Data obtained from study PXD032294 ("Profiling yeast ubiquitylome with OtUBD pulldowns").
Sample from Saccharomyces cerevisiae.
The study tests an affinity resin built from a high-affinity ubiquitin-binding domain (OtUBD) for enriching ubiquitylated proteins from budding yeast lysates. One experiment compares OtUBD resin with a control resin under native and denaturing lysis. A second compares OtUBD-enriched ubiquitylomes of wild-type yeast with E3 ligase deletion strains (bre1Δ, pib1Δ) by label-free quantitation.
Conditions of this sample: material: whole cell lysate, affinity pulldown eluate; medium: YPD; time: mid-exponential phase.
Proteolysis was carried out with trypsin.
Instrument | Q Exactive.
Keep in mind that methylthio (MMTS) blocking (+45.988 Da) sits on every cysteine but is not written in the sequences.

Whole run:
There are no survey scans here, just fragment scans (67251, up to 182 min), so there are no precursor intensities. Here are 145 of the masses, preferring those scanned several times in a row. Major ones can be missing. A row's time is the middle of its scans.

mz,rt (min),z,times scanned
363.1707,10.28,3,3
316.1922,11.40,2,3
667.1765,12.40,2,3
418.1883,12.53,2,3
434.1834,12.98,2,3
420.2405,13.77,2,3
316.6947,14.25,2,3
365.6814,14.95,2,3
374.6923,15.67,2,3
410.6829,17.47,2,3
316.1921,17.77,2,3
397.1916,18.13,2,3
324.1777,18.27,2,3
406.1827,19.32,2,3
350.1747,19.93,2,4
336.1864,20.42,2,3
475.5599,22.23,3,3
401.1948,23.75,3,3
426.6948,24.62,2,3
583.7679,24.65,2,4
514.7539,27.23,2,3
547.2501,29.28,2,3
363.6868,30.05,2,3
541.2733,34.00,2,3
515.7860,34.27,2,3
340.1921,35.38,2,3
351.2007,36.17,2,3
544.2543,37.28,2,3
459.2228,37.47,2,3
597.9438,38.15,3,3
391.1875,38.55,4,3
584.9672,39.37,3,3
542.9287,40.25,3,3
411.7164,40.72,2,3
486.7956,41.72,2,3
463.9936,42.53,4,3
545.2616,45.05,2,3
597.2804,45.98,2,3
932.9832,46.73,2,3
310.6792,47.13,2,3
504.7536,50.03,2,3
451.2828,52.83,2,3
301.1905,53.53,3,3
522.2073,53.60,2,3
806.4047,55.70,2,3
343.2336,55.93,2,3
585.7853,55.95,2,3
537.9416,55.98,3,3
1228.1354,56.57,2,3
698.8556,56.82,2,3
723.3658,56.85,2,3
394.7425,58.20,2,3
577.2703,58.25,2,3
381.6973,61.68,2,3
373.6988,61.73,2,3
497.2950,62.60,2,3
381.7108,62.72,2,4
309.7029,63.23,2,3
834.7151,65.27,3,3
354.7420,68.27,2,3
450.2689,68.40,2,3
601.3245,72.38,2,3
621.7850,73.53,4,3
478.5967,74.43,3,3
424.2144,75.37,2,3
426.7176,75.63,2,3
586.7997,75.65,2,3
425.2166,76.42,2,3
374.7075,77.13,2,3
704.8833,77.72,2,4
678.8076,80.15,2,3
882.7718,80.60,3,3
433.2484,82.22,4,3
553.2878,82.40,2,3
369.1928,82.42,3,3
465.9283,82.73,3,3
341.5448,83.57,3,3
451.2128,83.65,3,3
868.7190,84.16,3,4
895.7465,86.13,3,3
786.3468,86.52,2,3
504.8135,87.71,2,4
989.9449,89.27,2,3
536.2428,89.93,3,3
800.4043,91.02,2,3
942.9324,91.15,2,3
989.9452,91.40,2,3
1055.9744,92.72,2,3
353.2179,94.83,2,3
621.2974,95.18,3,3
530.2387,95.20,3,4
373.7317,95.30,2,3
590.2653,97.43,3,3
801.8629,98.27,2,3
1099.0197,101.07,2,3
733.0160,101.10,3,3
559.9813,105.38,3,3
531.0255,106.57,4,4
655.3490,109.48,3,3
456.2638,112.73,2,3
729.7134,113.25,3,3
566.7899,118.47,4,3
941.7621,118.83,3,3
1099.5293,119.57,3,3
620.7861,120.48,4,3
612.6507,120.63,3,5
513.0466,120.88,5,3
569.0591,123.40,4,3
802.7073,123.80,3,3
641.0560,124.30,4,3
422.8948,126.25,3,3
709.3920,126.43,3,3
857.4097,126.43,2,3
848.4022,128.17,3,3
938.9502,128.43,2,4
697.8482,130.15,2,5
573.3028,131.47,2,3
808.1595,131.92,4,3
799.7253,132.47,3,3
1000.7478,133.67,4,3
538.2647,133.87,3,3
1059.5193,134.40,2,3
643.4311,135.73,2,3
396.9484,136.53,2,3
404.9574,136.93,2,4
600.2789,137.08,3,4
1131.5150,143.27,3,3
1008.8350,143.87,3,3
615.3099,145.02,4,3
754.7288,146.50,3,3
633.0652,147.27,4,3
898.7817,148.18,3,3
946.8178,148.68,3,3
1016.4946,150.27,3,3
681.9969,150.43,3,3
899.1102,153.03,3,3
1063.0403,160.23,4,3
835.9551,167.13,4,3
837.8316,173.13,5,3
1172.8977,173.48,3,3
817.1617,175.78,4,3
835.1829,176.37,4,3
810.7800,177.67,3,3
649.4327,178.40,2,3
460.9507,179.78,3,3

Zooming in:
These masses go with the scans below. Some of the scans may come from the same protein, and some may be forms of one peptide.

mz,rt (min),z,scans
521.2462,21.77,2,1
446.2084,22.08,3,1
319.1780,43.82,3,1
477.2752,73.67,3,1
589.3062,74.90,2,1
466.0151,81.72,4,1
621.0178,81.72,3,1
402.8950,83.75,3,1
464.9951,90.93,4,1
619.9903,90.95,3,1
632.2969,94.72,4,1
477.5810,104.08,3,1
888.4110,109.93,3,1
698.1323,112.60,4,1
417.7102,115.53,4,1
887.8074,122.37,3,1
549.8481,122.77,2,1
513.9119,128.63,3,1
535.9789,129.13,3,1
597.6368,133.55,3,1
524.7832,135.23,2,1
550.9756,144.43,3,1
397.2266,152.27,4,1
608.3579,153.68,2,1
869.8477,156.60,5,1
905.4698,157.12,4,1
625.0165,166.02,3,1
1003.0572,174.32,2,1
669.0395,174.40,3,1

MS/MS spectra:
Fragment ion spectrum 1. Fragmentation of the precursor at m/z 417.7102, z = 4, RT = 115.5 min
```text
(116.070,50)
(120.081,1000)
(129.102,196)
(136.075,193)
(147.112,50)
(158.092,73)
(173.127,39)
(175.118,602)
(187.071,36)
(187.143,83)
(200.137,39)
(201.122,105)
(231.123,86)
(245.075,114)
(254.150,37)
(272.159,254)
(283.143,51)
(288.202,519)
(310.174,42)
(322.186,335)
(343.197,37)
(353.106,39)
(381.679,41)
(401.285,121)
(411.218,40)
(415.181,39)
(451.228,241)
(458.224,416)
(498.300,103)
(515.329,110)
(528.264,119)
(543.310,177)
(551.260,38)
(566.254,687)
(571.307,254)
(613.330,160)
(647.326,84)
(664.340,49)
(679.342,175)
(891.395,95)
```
Labelled peaks: y1 = 175.12; y2 = 288.20; y3 = 401.29; y4 = 515.33; b5 = 647.33; b6 2+ = 381.68; b7 = 891.40; y1-NH3 = 158.09; y4-NH3 = 498.30; y5-NH3 = 613.33; AD internal = 187.07; DE internal = 245.08; imm(F) = 120.08; imm(Y) = 136.08
First choice: KHYFADEFDNLIR (very high, 99%)

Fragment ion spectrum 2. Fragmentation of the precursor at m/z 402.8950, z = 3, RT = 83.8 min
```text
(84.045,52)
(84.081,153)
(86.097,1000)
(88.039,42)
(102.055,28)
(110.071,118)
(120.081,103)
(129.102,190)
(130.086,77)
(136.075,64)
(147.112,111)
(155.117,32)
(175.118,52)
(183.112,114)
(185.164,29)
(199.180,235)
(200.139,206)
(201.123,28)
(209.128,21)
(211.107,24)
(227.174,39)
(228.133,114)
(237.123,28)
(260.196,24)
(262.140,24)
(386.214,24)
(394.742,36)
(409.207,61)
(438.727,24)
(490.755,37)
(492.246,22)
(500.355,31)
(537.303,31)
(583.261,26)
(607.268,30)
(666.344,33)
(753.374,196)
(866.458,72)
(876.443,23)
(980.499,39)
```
Labelled peaks: y1 = 147.11; y2 = 262.14; y3 = 409.21; y4 = 537.30; y5 = 666.34; y6 = 753.37; y7 = 866.46; y8 = 980.50; y8 2+ = 490.76; b2 = 227.17; y1-H2O = 129.10; y1-NH3 = 130.09; a2 = 199.18; LS-H2O internal = 183.11; IN-CO internal = 200.14; LS internal = 201.12; IN internal = 228.13; SEKF internal = 492.25; imm(E-H2O) = 84.05; imm(K-NH3) = 84.08; imm(L/I) = 86.10; imm(D) = 88.04; imm(E) = 102.06; imm(F) = 120.08
First choice: LINLSEKFDK (very high, 99%)

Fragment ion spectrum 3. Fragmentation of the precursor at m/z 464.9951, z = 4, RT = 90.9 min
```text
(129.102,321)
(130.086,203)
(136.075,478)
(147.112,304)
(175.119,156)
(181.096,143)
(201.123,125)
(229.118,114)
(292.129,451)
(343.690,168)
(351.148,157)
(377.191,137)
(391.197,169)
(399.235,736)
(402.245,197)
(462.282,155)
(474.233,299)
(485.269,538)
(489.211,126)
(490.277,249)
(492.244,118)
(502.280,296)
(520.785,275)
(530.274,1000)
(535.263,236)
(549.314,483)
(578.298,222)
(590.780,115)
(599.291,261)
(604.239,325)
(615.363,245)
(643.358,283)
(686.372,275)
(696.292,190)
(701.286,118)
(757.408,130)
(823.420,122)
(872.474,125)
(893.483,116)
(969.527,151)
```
Labelled peaks: y1 = 175.12; y3 = 402.25; y4 = 549.31; y5 = 686.37; y5 2+ = 343.69; y6 = 757.41; b3 = 399.24; b4 = 530.27; b5 = 643.36; y9-NH3 2+ = 535.26; y10-NH3 2+ = 599.29; a4 = 502.28; a5 = 615.36
First choice: RLEMLQQNSAHFLNR (very high, 99%)

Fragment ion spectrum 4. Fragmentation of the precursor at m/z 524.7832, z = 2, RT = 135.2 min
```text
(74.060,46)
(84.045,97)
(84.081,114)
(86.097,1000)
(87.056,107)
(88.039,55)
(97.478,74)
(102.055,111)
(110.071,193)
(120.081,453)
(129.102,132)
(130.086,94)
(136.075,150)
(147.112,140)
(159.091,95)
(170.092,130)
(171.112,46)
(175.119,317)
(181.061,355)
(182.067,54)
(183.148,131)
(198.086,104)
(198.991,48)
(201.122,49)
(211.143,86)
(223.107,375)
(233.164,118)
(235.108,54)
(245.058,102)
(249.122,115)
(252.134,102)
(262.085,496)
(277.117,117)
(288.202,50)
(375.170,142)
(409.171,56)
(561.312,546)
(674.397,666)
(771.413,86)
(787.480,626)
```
Labelled peaks: y1 = 175.12; y2 = 288.20; y4 = 561.31; y5 = 674.40; y6 = 787.48; b2 = 262.09; b3 = 375.17; b2-CH4SO = 198.09; b2-NH3 = 245.06; a1 = 87.06; LS internal = 201.12; imm(L/I) = 86.10; imm(W) = 159.09
First choice: NM(ox)LLSWLR (very high, 99%)

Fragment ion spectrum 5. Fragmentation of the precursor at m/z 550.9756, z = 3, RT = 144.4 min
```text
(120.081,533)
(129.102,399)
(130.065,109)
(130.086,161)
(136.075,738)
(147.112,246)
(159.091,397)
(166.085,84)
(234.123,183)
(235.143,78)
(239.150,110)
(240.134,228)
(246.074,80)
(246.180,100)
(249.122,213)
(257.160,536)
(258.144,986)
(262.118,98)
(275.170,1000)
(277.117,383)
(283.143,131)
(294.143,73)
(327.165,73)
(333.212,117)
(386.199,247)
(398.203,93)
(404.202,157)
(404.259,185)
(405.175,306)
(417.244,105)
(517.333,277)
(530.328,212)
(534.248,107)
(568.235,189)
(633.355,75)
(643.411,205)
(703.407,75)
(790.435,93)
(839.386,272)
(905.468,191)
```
Labelled peaks: y1 = 147.11; y2 = 246.18; y3 = 333.21; y5 = 517.33; y6 = 703.41; y7 = 790.44; y8 = 905.47; b5 = 633.36; y1-H2O = 129.10; y1-NH3 = 130.09; a2 = 235.14; ASV-H2O internal = 240.13; ASV internal = 258.14; imm(Y) = 136.08; imm(W) = 159.09
First choice: VYKELIDSWIASVK (very high, 99%)

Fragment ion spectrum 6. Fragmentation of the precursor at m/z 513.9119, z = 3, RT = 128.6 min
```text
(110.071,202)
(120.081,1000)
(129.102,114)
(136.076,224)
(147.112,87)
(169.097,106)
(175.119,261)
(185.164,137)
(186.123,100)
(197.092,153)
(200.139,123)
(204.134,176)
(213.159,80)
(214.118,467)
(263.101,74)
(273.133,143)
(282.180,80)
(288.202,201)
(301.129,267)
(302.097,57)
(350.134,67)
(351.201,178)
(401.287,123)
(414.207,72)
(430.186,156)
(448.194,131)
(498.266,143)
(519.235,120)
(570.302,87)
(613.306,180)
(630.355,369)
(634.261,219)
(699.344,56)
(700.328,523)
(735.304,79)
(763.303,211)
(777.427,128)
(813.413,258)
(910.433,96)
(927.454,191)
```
Compared with scan 1, the neutral mass is about 128.10 Da lighter. The peaks in common include that scan's y1, y2 and y3. Shifted by that mass: scan 1's b5 to 519.24 (b4 here), b7 to 763.30 (b6 here).
Labelled peaks: y1 = 175.12; y2 = 288.20; y3 = 401.29; y5 = 630.36; y6 = 777.43; b2 = 301.13; b3 = 448.19; b4 = 519.24; b5 = 634.26; b6 = 763.30; b3-H2O = 430.19; a2 = 273.13; a6 = 735.30; FD internal = 263.10; imm(H) = 110.07; imm(F) = 120.08; imm(Y) = 136.08
First choice: HYFADEFDNLIR (very high, 99%)

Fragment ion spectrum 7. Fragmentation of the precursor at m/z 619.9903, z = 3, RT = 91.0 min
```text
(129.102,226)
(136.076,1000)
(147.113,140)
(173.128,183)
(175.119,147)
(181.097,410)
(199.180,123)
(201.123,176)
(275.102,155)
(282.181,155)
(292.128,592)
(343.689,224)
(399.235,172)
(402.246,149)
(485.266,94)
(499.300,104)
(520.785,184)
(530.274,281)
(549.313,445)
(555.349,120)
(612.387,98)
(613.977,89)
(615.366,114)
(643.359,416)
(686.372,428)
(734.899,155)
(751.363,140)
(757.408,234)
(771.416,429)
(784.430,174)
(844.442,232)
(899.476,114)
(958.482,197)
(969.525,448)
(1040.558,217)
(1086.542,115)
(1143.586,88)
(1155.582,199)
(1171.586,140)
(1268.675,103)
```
Labelled peaks: y1 = 175.12; y3 = 402.25; y4 = 549.31; y5 = 686.37; y5 2+ = 343.69; y6 = 757.41; y7 = 844.44; y8 = 958.48; y9 = 1086.54; b3 = 399.24; b4 = 530.27; b5 = 643.36; b6 = 771.42; b7 = 899.48; b10 = 1171.59; a5 = 615.37; a10 = 1143.59; precursor-NH3 3+ = 613.98
First choice: RLEMLQQNSAHFLNR at M+1 (very high, 99%)

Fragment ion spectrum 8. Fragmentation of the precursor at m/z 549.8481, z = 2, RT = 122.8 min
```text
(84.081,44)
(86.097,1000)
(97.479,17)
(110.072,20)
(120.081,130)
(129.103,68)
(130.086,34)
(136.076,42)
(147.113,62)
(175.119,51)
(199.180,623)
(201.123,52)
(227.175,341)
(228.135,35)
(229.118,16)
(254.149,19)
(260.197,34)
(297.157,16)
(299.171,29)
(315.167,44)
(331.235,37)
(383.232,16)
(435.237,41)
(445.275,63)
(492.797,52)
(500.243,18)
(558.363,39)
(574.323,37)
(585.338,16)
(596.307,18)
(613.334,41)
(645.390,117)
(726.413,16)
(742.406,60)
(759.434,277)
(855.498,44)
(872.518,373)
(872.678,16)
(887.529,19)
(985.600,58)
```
Labelled peaks: y1 = 147.11; y2 = 260.20; y3 = 331.24; y4 = 445.28; y5 = 558.36; y6 = 645.39; y7 = 759.43; y8 = 872.52; y9 = 985.60; b2 = 227.18; y1-H2O = 129.10; y1-NH3 = 130.09; y7-NH3 = 742.41; y8-NH3 = 855.50; a2 = 199.18; SL internal = 201.12; LN internal = 228.14; LNS-H2O internal = 297.16; LNA internal = 299.17; LNS internal = 315.17; imm(K-NH3) = 84.08; imm(L/I) = 86.10
First choice: LLLNSLNALK (very high, 99%)

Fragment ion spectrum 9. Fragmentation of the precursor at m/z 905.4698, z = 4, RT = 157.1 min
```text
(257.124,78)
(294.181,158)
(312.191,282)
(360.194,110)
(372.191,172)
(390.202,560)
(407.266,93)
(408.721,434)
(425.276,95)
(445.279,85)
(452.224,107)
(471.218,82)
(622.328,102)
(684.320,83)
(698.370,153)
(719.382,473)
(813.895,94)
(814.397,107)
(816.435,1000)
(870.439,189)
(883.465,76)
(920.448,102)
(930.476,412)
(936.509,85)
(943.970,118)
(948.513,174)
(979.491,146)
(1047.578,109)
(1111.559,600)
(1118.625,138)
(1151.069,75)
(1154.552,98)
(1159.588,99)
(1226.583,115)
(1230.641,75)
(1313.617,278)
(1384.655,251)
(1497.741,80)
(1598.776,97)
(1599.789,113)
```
Labelled peaks: y4 = 452.22; y6 = 622.33; y7 = 719.38; y7 2+ = 360.19; y8 = 816.44; y8 2+ = 408.72; y9 = 930.48; y11 = 1159.59; b3 = 390.20; b3-H2O = 372.19; LLFA internal = 445.28; PETQEV internal = 684.32
First choice: ELFIPETQEVVHPHPDFLLFATQNPPGIYGGR (high, 90%)

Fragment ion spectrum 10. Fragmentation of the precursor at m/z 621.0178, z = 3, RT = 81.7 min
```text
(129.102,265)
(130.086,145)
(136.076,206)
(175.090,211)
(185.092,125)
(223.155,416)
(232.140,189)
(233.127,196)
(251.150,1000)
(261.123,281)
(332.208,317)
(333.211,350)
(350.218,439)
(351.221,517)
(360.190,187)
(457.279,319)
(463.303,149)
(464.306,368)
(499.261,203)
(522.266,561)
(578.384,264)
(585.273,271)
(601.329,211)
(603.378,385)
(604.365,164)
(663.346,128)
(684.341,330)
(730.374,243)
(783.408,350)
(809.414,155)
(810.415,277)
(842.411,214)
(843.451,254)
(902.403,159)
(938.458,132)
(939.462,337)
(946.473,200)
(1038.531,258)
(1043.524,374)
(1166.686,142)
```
Labelled peaks: y5 = 457.28; y7 = 601.33; y8 = 730.37; y9 = 843.45; y12 = 1166.69; y1-H2O = 129.10; y1-NH3 = 130.09; a2 = 175.09
First choice: AMQVHKPILLEGSPGVGK (high, 90%)

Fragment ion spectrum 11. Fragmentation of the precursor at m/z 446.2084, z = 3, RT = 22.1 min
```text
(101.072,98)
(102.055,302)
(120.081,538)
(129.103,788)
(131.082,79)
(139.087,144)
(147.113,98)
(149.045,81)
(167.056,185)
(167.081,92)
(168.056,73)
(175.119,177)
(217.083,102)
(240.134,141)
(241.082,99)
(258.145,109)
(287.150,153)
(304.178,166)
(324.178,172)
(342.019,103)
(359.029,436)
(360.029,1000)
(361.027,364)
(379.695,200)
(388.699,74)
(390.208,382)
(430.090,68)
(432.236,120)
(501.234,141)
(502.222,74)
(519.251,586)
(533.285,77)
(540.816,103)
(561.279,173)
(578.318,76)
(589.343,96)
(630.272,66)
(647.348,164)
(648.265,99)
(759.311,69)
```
Labelled peaks: y1 = 147.11; b2 = 304.18; b3 = 432.24; b4 = 561.28; y1-H2O = 129.10; y2-H2O = 258.15; y4-H2O = 501.23; y5-H2O = 630.27; y6-NH3 = 759.31; b2-NH3 = 287.15; a4 = 533.29; imm(Q) = 101.07; imm(E) = 102.06; imm(F) = 120.08
First choice: FRQEQEENEK (very high, 99%)

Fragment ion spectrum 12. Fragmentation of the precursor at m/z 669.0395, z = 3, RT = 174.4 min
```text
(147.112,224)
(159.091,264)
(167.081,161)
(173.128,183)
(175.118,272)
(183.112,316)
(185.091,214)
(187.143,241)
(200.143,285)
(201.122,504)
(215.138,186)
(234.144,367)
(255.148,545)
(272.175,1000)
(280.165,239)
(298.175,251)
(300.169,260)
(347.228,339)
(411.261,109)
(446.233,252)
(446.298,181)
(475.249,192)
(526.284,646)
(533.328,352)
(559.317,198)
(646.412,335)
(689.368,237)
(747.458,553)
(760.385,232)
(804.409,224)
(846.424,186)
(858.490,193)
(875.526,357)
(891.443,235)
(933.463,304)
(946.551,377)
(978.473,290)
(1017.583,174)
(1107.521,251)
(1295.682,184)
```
Labelled peaks: y1 = 147.11; y2 = 234.14; y3 = 347.23; y4 = 446.30; y5 = 533.33; y6 = 646.41; y7 = 747.46; y8 = 875.53; y9 = 946.55; y10 = 1017.58; y12 = 1295.68; b2 = 300.17; y4-NH3 2+ = 215.14; y8-NH3 = 858.49; a2 = 272.18; PS-H2O internal = 167.08; SL-CO internal = 173.13; SL-H2O internal = 183.11; PS internal = 185.09; SL internal = 201.12; LPS-H2O internal = 280.17; LPS internal = 298.18; LPSL internal = 411.26; PSLLD internal = 526.28; imm(W) = 159.09
First choice: WLPSLLDYAAQTLSVISK (very high, 99%)

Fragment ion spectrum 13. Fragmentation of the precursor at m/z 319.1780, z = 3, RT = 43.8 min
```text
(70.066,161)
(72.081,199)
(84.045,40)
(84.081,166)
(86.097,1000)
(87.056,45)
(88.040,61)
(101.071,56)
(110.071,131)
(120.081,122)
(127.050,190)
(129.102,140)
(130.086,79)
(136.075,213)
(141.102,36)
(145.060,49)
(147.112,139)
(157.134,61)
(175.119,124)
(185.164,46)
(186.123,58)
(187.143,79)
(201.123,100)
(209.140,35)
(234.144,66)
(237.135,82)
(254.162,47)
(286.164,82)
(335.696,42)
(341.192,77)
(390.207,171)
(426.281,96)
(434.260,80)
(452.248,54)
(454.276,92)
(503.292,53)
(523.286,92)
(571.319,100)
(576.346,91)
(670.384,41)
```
Labelled peaks: y1 = 147.11; y4 = 434.26; y5 = 571.32; y5 2+ = 286.16; y6 = 670.38; y6 2+ = 335.70; y1-H2O = 129.10; y1-NH3 = 130.09; a2 = 145.06; SL internal = 201.12; VH-CO internal = 209.14; VH internal = 237.14; imm(V) = 72.08; imm(K-NH3) = 84.08; imm(L/I) = 86.10; imm(D) = 88.04; imm(H) = 110.07
First choice: GDIVHSSLK (very high, 99%)
Likely also present: RPSLLSQR [z=3] - y1 = 175.12; b2 = 254.16; b3 = 341.19; y3 = 390.21; b4 = 454.28; y4 = 503.29

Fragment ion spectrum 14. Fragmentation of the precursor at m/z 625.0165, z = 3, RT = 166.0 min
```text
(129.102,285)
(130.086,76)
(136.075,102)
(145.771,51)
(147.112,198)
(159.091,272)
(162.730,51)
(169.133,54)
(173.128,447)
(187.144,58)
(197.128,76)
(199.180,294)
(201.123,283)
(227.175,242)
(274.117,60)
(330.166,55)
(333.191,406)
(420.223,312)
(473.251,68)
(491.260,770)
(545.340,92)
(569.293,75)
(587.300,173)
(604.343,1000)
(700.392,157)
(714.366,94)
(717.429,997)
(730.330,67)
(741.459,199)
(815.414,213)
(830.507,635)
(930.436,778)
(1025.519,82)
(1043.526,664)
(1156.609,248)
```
Labelled peaks: y1 = 147.11; y2 = 333.19; y3 = 420.22; y4 = 491.26; y5 = 604.34; y6 = 717.43; y7 = 830.51; b2 = 201.12; b3 = 330.17; b5 = 587.30; b6 = 700.39; b7 = 815.41; b8 = 930.44; b9 = 1043.53; b10 = 1156.61; y1-H2O = 129.10; y1-NH3 = 130.09; y4-H2O = 473.25; b5-H2O = 569.29; b9-H2O = 1025.52; a2 = 173.13; II-CO internal = 199.18; II internal = 227.18; SW internal = 274.12; imm(W) = 159.09
First choice: SLEKEIDDIILLASWK (very high, 99%)

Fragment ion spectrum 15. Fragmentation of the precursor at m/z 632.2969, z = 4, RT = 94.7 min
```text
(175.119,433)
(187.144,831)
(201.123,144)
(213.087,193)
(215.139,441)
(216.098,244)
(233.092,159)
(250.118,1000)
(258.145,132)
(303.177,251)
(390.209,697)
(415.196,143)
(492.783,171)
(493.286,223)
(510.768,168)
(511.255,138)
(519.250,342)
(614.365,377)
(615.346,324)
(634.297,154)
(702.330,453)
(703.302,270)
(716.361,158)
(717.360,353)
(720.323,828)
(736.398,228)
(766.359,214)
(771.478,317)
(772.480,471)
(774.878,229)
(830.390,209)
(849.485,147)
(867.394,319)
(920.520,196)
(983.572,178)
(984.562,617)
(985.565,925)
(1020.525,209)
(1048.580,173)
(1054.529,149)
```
Labelled peaks: y1 = 175.12; y3 = 303.18; y4 = 390.21; y5 = 519.25; y7 = 720.32; y8 = 867.39; b9 = 1054.53; b12 2+ = 702.33; b13 2+ = 766.36; b14 2+ = 830.39; y7-NH3 = 703.30; SGA internal = 216.10
First choice: FGENIKEVHSFDQQFSNESGAR (high, 90%)

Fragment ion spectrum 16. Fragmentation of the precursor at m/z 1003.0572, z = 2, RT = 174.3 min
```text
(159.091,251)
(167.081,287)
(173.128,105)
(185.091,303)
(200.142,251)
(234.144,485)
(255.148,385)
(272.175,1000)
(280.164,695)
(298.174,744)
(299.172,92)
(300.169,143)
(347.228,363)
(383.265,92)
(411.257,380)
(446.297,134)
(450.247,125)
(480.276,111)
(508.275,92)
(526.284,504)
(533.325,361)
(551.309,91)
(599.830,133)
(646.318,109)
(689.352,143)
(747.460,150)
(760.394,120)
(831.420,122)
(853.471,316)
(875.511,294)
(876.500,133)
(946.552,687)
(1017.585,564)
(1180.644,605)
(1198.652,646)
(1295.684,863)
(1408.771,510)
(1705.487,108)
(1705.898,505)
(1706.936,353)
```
The same neutral mass as scan 12, at another charge and at about the same time. Recurring here: scan 12's y3, y4, y5, y7, y8, y9, y10 and y12.
Labelled peaks: y2 = 234.14; y3 = 347.23; y4 = 446.30; y5 = 533.33; y7 = 747.46; y8 = 875.51; y9 = 946.55; y10 = 1017.59; y11 = 1180.64; y12 = 1295.68; y13 = 1408.77; y16 2+ = 853.47; b2 = 300.17; a2 = 272.18; PS-H2O internal = 167.08; PS internal = 185.09; LPS-H2O internal = 280.16; LPS internal = 298.17; LPSL internal = 411.26; PSLLD internal = 526.28; PSLLDY internal = 689.35; imm(W) = 159.09
First choice: WLPSLLDYAAQTLSVISK (very high, 99%)

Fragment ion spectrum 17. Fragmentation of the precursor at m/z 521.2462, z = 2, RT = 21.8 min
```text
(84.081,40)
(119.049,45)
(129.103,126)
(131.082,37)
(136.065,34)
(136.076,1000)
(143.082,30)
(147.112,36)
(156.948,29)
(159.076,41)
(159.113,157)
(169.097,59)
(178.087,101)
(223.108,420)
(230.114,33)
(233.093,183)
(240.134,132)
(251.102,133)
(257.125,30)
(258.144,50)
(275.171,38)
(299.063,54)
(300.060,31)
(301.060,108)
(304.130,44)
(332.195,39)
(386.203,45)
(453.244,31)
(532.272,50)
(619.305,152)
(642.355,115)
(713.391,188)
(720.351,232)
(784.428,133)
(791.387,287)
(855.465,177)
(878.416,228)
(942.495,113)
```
Labelled peaks: y1 = 147.11; y2 = 275.17; y4 = 532.27; y5 = 619.31; y6 = 720.35; y7 = 791.39; y8 = 878.42; b2 = 251.10; y1-H2O = 129.10; y2-NH3 = 258.14; y3-NH3 = 386.20; b2-H2O = 233.09; b3-H2O = 304.13; a2 = 223.11; SA-CO internal = 131.08; SA internal = 159.08; QQ internal = 257.13; imm(K-NH3) = 84.08; imm(Y) = 136.08
First choice: YSATSEQQK (very high, 99%)

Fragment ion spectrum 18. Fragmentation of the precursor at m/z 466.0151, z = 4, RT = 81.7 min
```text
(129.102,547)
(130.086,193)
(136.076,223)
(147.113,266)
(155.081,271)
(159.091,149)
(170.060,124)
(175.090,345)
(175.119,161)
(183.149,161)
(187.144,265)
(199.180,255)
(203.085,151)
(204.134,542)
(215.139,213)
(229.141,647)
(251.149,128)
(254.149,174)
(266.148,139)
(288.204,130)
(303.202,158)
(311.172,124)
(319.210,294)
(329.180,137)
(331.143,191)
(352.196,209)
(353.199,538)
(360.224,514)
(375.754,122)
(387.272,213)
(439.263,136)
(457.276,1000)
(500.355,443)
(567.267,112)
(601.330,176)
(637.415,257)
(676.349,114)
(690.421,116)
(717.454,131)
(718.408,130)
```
Labelled peaks: y1 = 147.11; y2 = 204.13; y3 = 303.20; y4 = 360.22; y5 = 457.28; y5 2+ = 229.14; y7 = 601.33; b2 = 203.09; b3 = 331.14; b5 = 567.27; y1-H2O = 129.10; y1-NH3 = 130.09; a2 = 175.09; PG internal = 155.08; PGV internal = 254.15; PGVG internal = 311.17
First choice: AMQVHKPILLEGSPGVGK (very high, 99%)

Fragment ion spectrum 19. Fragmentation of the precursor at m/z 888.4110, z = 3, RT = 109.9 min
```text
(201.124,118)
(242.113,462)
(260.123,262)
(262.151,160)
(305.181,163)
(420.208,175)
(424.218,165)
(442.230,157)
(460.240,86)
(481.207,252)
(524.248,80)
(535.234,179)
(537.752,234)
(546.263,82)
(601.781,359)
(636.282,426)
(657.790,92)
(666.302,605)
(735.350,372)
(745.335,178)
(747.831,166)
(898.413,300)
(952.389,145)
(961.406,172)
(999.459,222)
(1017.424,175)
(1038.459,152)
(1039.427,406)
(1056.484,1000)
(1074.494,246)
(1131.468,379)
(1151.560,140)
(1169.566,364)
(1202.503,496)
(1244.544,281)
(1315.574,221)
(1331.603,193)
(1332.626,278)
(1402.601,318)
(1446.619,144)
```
Labelled peaks: y3 = 305.18; y4 = 420.21; y5 = 535.23; y6 = 636.28; y7 = 735.35; y8 = 898.41; y9 = 999.46; y10 = 1056.48; y11 = 1169.57; y12 = 1332.63; b6 = 745.34; b8 = 961.41; b8 2+ = 481.21; b9 = 1074.49; b9 2+ = 537.75; b10 2+ = 601.78; b11 = 1331.60; b11 2+ = 666.30; b12 2+ = 747.83; y11-H2O = 1151.56; b11-NH3 2+ = 657.79; VT internal = 201.12
First choice: INNHEHTDLQEYLGTYVTDDTGK (very high, 99%)

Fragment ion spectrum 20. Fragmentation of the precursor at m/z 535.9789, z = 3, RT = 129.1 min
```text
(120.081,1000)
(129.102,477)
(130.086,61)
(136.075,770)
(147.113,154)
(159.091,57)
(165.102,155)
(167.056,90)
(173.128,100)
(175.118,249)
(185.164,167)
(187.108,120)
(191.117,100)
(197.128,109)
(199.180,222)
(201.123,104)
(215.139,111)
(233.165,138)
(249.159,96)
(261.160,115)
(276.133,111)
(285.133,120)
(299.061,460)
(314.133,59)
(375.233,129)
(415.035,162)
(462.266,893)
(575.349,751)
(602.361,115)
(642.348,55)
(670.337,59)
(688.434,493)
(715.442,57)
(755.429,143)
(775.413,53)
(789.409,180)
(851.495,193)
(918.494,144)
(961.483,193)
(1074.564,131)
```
Labelled peaks: y1 = 175.12; y3 = 375.23; y4 = 462.27; y5 = 575.35; y6 = 688.43; y7 = 851.50; b6 = 642.35; b7 = 755.43; b8 = 918.49; SL-CO internal = 173.13; SL internal = 201.12; SPE internal = 314.13; imm(Y) = 136.08
First choice: IKSPESLYLLSSLR (very high, 98%)

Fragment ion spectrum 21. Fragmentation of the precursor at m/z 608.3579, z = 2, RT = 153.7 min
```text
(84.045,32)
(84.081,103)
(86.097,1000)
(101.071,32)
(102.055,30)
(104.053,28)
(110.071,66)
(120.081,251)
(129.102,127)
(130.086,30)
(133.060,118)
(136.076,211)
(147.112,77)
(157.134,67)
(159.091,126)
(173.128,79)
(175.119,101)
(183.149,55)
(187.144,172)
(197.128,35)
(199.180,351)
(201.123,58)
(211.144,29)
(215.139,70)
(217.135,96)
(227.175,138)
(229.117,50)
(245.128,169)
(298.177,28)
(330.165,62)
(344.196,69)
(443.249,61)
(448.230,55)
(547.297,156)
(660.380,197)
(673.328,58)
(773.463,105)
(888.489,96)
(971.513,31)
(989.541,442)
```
Labelled peaks: y1 = 175.12; y3 = 448.23; y4 = 547.30; y5 = 660.38; y6 = 773.46; y7 = 888.49; y8 = 989.54; b2 = 227.18; b4 = 443.25; a2 = 199.18; IT-CO internal = 187.14; IT-H2O internal = 197.13; DL-CO internal = 201.12; IT internal = 215.14; DL internal = 229.12; ITD internal = 330.17; imm(L/I) = 86.10; imm(W) = 159.09
First choice: LITDLIVSWR (very high, 99%)

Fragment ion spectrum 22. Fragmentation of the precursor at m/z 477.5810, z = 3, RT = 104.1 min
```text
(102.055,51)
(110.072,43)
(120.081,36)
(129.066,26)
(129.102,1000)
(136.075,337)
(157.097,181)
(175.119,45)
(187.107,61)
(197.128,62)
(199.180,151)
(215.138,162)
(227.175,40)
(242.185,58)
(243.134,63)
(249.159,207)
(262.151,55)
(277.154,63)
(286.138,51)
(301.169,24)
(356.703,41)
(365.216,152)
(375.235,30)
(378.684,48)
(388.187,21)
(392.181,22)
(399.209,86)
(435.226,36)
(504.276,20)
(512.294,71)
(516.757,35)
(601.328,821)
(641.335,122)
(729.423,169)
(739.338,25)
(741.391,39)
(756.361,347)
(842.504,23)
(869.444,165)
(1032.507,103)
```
Labelled peaks: y1 = 175.12; y2 = 262.15; y3 = 399.21; y4 = 512.29; y5 = 641.34; y6 = 756.36; y6 2+ = 378.68; y7 = 869.44; y7 2+ = 435.23; y8 2+ = 516.76; b2 = 157.10; b3 = 286.14; y6-NH3 = 739.34; a2 = 129.10; EI-CO internal = 215.14; EI internal = 243.13; IY-CO internal = 249.16; IY internal = 277.15; YID internal = 392.18; imm(E) = 102.06; imm(H) = 110.07; imm(Y) = 136.08
First choice: GVEIYIDELHSR (very high, 99%)

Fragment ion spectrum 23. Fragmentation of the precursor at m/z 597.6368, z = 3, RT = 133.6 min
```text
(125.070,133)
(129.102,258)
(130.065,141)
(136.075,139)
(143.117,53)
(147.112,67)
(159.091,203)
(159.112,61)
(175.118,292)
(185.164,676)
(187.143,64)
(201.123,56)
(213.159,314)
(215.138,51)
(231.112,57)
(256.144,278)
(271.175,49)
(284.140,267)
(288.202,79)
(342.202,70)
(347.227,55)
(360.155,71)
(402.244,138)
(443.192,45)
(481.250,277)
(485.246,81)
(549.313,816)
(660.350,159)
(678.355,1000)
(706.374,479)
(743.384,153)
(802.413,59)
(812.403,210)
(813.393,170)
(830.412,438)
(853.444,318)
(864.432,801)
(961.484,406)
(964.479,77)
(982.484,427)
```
Labelled peaks: y1 = 175.12; y2 = 288.20; y3 = 402.24; y4 = 549.31; y5 = 678.36; y6 = 864.43; y7 = 961.48; y7 2+ = 481.25; b7 = 743.38; b8 = 830.41; y2-NH3 = 271.18; y5-H2O = 660.35; b8-H2O = 812.40; b8-NH3 = 813.39; a8 = 802.41; PW-CO internal = 256.14; PW internal = 284.14; imm(W) = 159.09
First choice: KLWGNSGSPWEFNLR (very high, 99%)

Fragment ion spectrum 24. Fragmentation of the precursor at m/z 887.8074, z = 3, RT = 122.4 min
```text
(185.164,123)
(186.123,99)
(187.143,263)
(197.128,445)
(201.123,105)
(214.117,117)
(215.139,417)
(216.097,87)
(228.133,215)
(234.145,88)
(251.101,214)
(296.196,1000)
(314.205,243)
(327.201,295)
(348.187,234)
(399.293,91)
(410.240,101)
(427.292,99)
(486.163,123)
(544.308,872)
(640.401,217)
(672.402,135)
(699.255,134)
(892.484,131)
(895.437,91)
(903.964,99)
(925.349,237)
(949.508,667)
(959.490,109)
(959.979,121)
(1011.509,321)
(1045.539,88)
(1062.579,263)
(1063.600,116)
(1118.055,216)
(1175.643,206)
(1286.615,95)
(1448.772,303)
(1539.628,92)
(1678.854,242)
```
Labelled peaks: y2 = 234.15; y3 = 348.19; y5 = 544.31; y6 = 672.40; y8 = 892.48; y9 = 949.51; y14 = 1448.77; y16 = 1678.85; y17 2+ = 903.96; y19 2+ = 1011.51; y21 2+ = 1118.06; b2 = 215.14; b3 = 314.21; b4 = 427.29; b6 = 640.40; b2-H2O = 197.13; b3-H2O = 296.20; a2 = 187.14; a4 = 399.29; NV-CO internal = 186.12; TV internal = 201.12; NV internal = 214.12; SQ internal = 216.10; IN internal = 228.13; VIN internal = 327.20
First choice: LTVINVSQQTETGDLLGGYKPVNSK (very high, 99%)

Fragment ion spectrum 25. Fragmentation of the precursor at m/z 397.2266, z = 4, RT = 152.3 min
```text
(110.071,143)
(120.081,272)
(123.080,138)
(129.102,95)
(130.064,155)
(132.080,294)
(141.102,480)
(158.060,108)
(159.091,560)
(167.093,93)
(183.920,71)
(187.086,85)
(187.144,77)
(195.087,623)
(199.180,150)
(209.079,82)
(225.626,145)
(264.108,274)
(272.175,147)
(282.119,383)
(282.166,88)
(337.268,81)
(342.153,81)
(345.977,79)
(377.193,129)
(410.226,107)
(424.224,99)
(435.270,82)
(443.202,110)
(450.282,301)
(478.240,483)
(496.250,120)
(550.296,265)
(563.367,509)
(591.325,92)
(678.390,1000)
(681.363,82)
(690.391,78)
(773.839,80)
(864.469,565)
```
Labelled peaks: y3 = 450.28; y4 = 563.37; y5 = 678.39; y6 = 864.47; b2 = 195.09; b3 = 282.12; b5 = 496.25; y1-H2O = 129.10; y6-NH3 2+ = 424.22; b3-H2O = 264.11; b4-H2O = 377.19; b5-H2O = 478.24; b6-H2O = 591.33; a2 = 167.09; imm(H) = 110.07; imm(F) = 120.08; imm(W) = 159.09
First choice: GHSITLLWDIFRK (very high, 99%)

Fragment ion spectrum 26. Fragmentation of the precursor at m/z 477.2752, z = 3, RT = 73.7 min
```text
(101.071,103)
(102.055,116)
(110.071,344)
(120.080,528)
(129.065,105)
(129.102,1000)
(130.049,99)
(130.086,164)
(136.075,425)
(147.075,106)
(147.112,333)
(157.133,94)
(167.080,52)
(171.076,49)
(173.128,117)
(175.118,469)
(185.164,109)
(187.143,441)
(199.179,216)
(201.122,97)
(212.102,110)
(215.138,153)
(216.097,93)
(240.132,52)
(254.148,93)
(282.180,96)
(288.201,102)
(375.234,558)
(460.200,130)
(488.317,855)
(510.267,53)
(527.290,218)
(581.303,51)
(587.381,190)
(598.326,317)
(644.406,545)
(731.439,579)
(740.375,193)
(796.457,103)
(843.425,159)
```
Labelled peaks: y1 = 175.12; y2 = 288.20; y3 = 375.23; y4 = 488.32; y5 = 587.38; y6 = 644.41; y7 = 731.44; b6 = 527.29; b7 = 598.33; b10 = 843.43; b3-NH3 = 282.18; b6-NH3 = 510.27; b7-NH3 = 581.30; IS-CO internal = 173.13; IS internal = 201.12
First choice: KLGGGNATSGVISLR (very high, 99%)

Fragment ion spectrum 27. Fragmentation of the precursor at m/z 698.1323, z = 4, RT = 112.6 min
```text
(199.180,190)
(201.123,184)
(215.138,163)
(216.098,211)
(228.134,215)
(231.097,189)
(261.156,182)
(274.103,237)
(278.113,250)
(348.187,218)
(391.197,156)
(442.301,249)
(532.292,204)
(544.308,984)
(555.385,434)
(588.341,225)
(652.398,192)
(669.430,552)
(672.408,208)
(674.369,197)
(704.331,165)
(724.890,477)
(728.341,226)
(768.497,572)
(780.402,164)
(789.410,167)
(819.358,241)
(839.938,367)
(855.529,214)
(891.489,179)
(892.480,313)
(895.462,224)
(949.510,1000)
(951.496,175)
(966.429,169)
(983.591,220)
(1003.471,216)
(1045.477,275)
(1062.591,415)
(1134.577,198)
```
Against scan 24, this peptide measures about 128.10 Da heavier. Recurring here: scan 24's y3, y5, y6, y8 and y9. Shifted by that mass: scan 24's b3 to 442.30 (b4 here), b4 to 555.39 (b5 here), b6 to 768.50 (b7 here).
Labelled peaks: y3 = 348.19; y5 = 544.31; y6 = 672.41; y8 = 892.48; y9 = 949.51; y10 = 1062.59; y11 2+ = 588.34; y13 2+ = 674.37; y14 2+ = 724.89; y15 2+ = 789.41; y16 2+ = 839.94; b4 = 442.30; b5 = 555.39; b6 = 669.43; b7 = 768.50; b8 = 855.53; b9 = 983.59; y15-H2O 2+ = 780.40; y17-NH3 2+ = 895.46; b6-NH3 = 652.40; TV internal = 201.12; LT internal = 215.14; SQ internal = 216.10; IN internal = 228.13; TE internal = 231.10; TGD internal = 274.10; GGY internal = 278.11; LGGY internal = 391.20
First choice: KLTVINVSQQTETGDLLGGYKPVNSK (very high, 99%)

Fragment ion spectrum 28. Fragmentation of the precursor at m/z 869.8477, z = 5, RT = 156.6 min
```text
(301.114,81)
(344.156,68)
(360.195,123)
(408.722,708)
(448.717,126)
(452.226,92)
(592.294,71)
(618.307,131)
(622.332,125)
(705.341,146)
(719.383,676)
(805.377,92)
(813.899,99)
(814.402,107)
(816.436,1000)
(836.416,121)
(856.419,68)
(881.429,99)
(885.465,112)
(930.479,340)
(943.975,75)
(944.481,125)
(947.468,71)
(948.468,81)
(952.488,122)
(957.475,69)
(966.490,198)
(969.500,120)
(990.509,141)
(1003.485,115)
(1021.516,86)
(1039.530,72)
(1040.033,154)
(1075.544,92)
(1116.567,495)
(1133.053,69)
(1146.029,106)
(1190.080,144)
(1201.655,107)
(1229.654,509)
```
Against scan 9, the neutral mass is about 726.35 Da heavier. Shared peaks include scan 9's y4, y6, y7, y7 2+, y8, y8 2+ and y9. Shifted by that mass: that scan's b3 to 1116.57 (b9 here).
Labelled peaks: y4 = 452.23; y6 = 622.33; y7 = 719.38; y7 2+ = 360.20; y8 = 816.44; y8 2+ = 408.72; y9 = 930.48; y28 3+ = 1039.53; b7 = 856.42; b8 = 969.50; b9 = 1116.57; b10 = 1229.65; b24 3+ = 952.49; b16-NH3 2+ = 948.47; a10 = 1201.66; TQN internal = 344.16
First choice: LLDDNRELFIPETQEVVHPHPDFLLFATQNPPGIYGGR (high, 90%)

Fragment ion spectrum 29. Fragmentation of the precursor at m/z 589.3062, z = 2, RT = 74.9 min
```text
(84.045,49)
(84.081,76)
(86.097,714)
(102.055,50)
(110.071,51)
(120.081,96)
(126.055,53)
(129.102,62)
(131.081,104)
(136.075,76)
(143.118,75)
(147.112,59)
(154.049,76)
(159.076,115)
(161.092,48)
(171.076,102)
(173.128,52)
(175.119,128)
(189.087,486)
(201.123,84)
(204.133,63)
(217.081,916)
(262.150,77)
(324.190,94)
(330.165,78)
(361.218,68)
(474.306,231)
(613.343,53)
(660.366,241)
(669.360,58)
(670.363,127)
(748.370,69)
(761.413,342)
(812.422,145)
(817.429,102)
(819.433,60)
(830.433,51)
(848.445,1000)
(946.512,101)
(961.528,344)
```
Labelled peaks: y1 = 175.12; y2 = 262.15; y3 = 361.22; y4 = 474.31; y6 = 660.37; y7 = 761.41; y8 = 848.45; y9 = 961.53; b2 = 217.08; b3 = 330.17; y8-H2O = 830.43; a2 = 189.09; IS-CO internal = 173.13; IS internal = 201.12; imm(E-H2O) = 84.05; imm(L/I) = 86.10; imm(E) = 102.06
First choice: SEISTADLVSR (very high, 99%)

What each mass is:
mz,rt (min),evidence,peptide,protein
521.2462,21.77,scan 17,YSATSEQQK,MDN1
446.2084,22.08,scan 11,FRQEQEENEK,MDN1
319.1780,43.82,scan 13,GDIVHSSLK,MDN1
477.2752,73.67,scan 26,KLGGGNATSGVISLR,MDN1
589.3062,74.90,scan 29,SEISTADLVSR,MDN1
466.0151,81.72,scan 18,AMQVHKPILLEGSPGVGK,MDN1
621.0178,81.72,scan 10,AMQVHKPILLEGSPGVGK,MDN1
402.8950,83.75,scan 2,LINLSEKFDK,MDN1
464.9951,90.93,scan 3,RLEMLQQNSAHFLNR,MDN1
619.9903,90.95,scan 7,RLEMLQQNSAHFLNR at M+1,MDN1
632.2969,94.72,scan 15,FGENIKEVHSFDQQFSNESGAR,MDN1
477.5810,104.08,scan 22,GVEIYIDELHSR,MDN1
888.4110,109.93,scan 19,INNHEHTDLQEYLGTYVTDDTGK,MDN1
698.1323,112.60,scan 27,KLTVINVSQQTETGDLLGGYKPVNSK,MDN1
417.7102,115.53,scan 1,KHYFADEFDNLIR,MDN1
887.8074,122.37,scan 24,LTVINVSQQTETGDLLGGYKPVNSK,MDN1
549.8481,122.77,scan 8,LLLNSLNALK,MDN1
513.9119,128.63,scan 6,HYFADEFDNLIR,MDN1
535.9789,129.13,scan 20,IKSPESLYLLSSLR,MDN1
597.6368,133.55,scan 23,KLWGNSGSPWEFNLR,MDN1
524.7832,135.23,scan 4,NM(ox)LLSWLR,MDN1
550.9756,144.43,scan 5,VYKELIDSWIASVK,MDN1
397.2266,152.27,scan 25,GHSITLLWDIFRK,MDN1
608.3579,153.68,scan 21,LITDLIVSWR,MDN1
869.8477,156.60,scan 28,LLDDNRELFIPETQEVVHPHPDFLLFATQNPPGIYGGR,MDN1
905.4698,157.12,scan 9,ELFIPETQEVVHPHPDFLLFATQNPPGIYGGR,MDN1
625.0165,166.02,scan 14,SLEKEIDDIILLASWK,MDN1
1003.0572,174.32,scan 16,WLPSLLDYAAQTLSVISK,MDN1
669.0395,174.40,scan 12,WLPSLLDYAAQTLSVISK,MDN1

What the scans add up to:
- Scans 1, 2, 3, 4, 5, 6, 7, 8, 9, 10, 11, 12, 13, 14, 15, 16, 17, 18, 19, 20, 21, 22, 23, 24, 25, 26, 27, 28 and 29: 26 peptides of Midasin (MDN1, Q12019). These scans cover residues 673-698, 1107-1129, 1166-1203, 1601-1615, 1736-1753, 1926-1940, 2277-2288, 2457-2480, 2571-2584, 2610-2622, 2637-2646, 2707-2719, 2831-2838, 3018-3032, 3152-3161, 3370-3379, 3499-3514, 3785-3793, 3805-3831, 4636-4646 and 4748-4769 of its 4910 residues.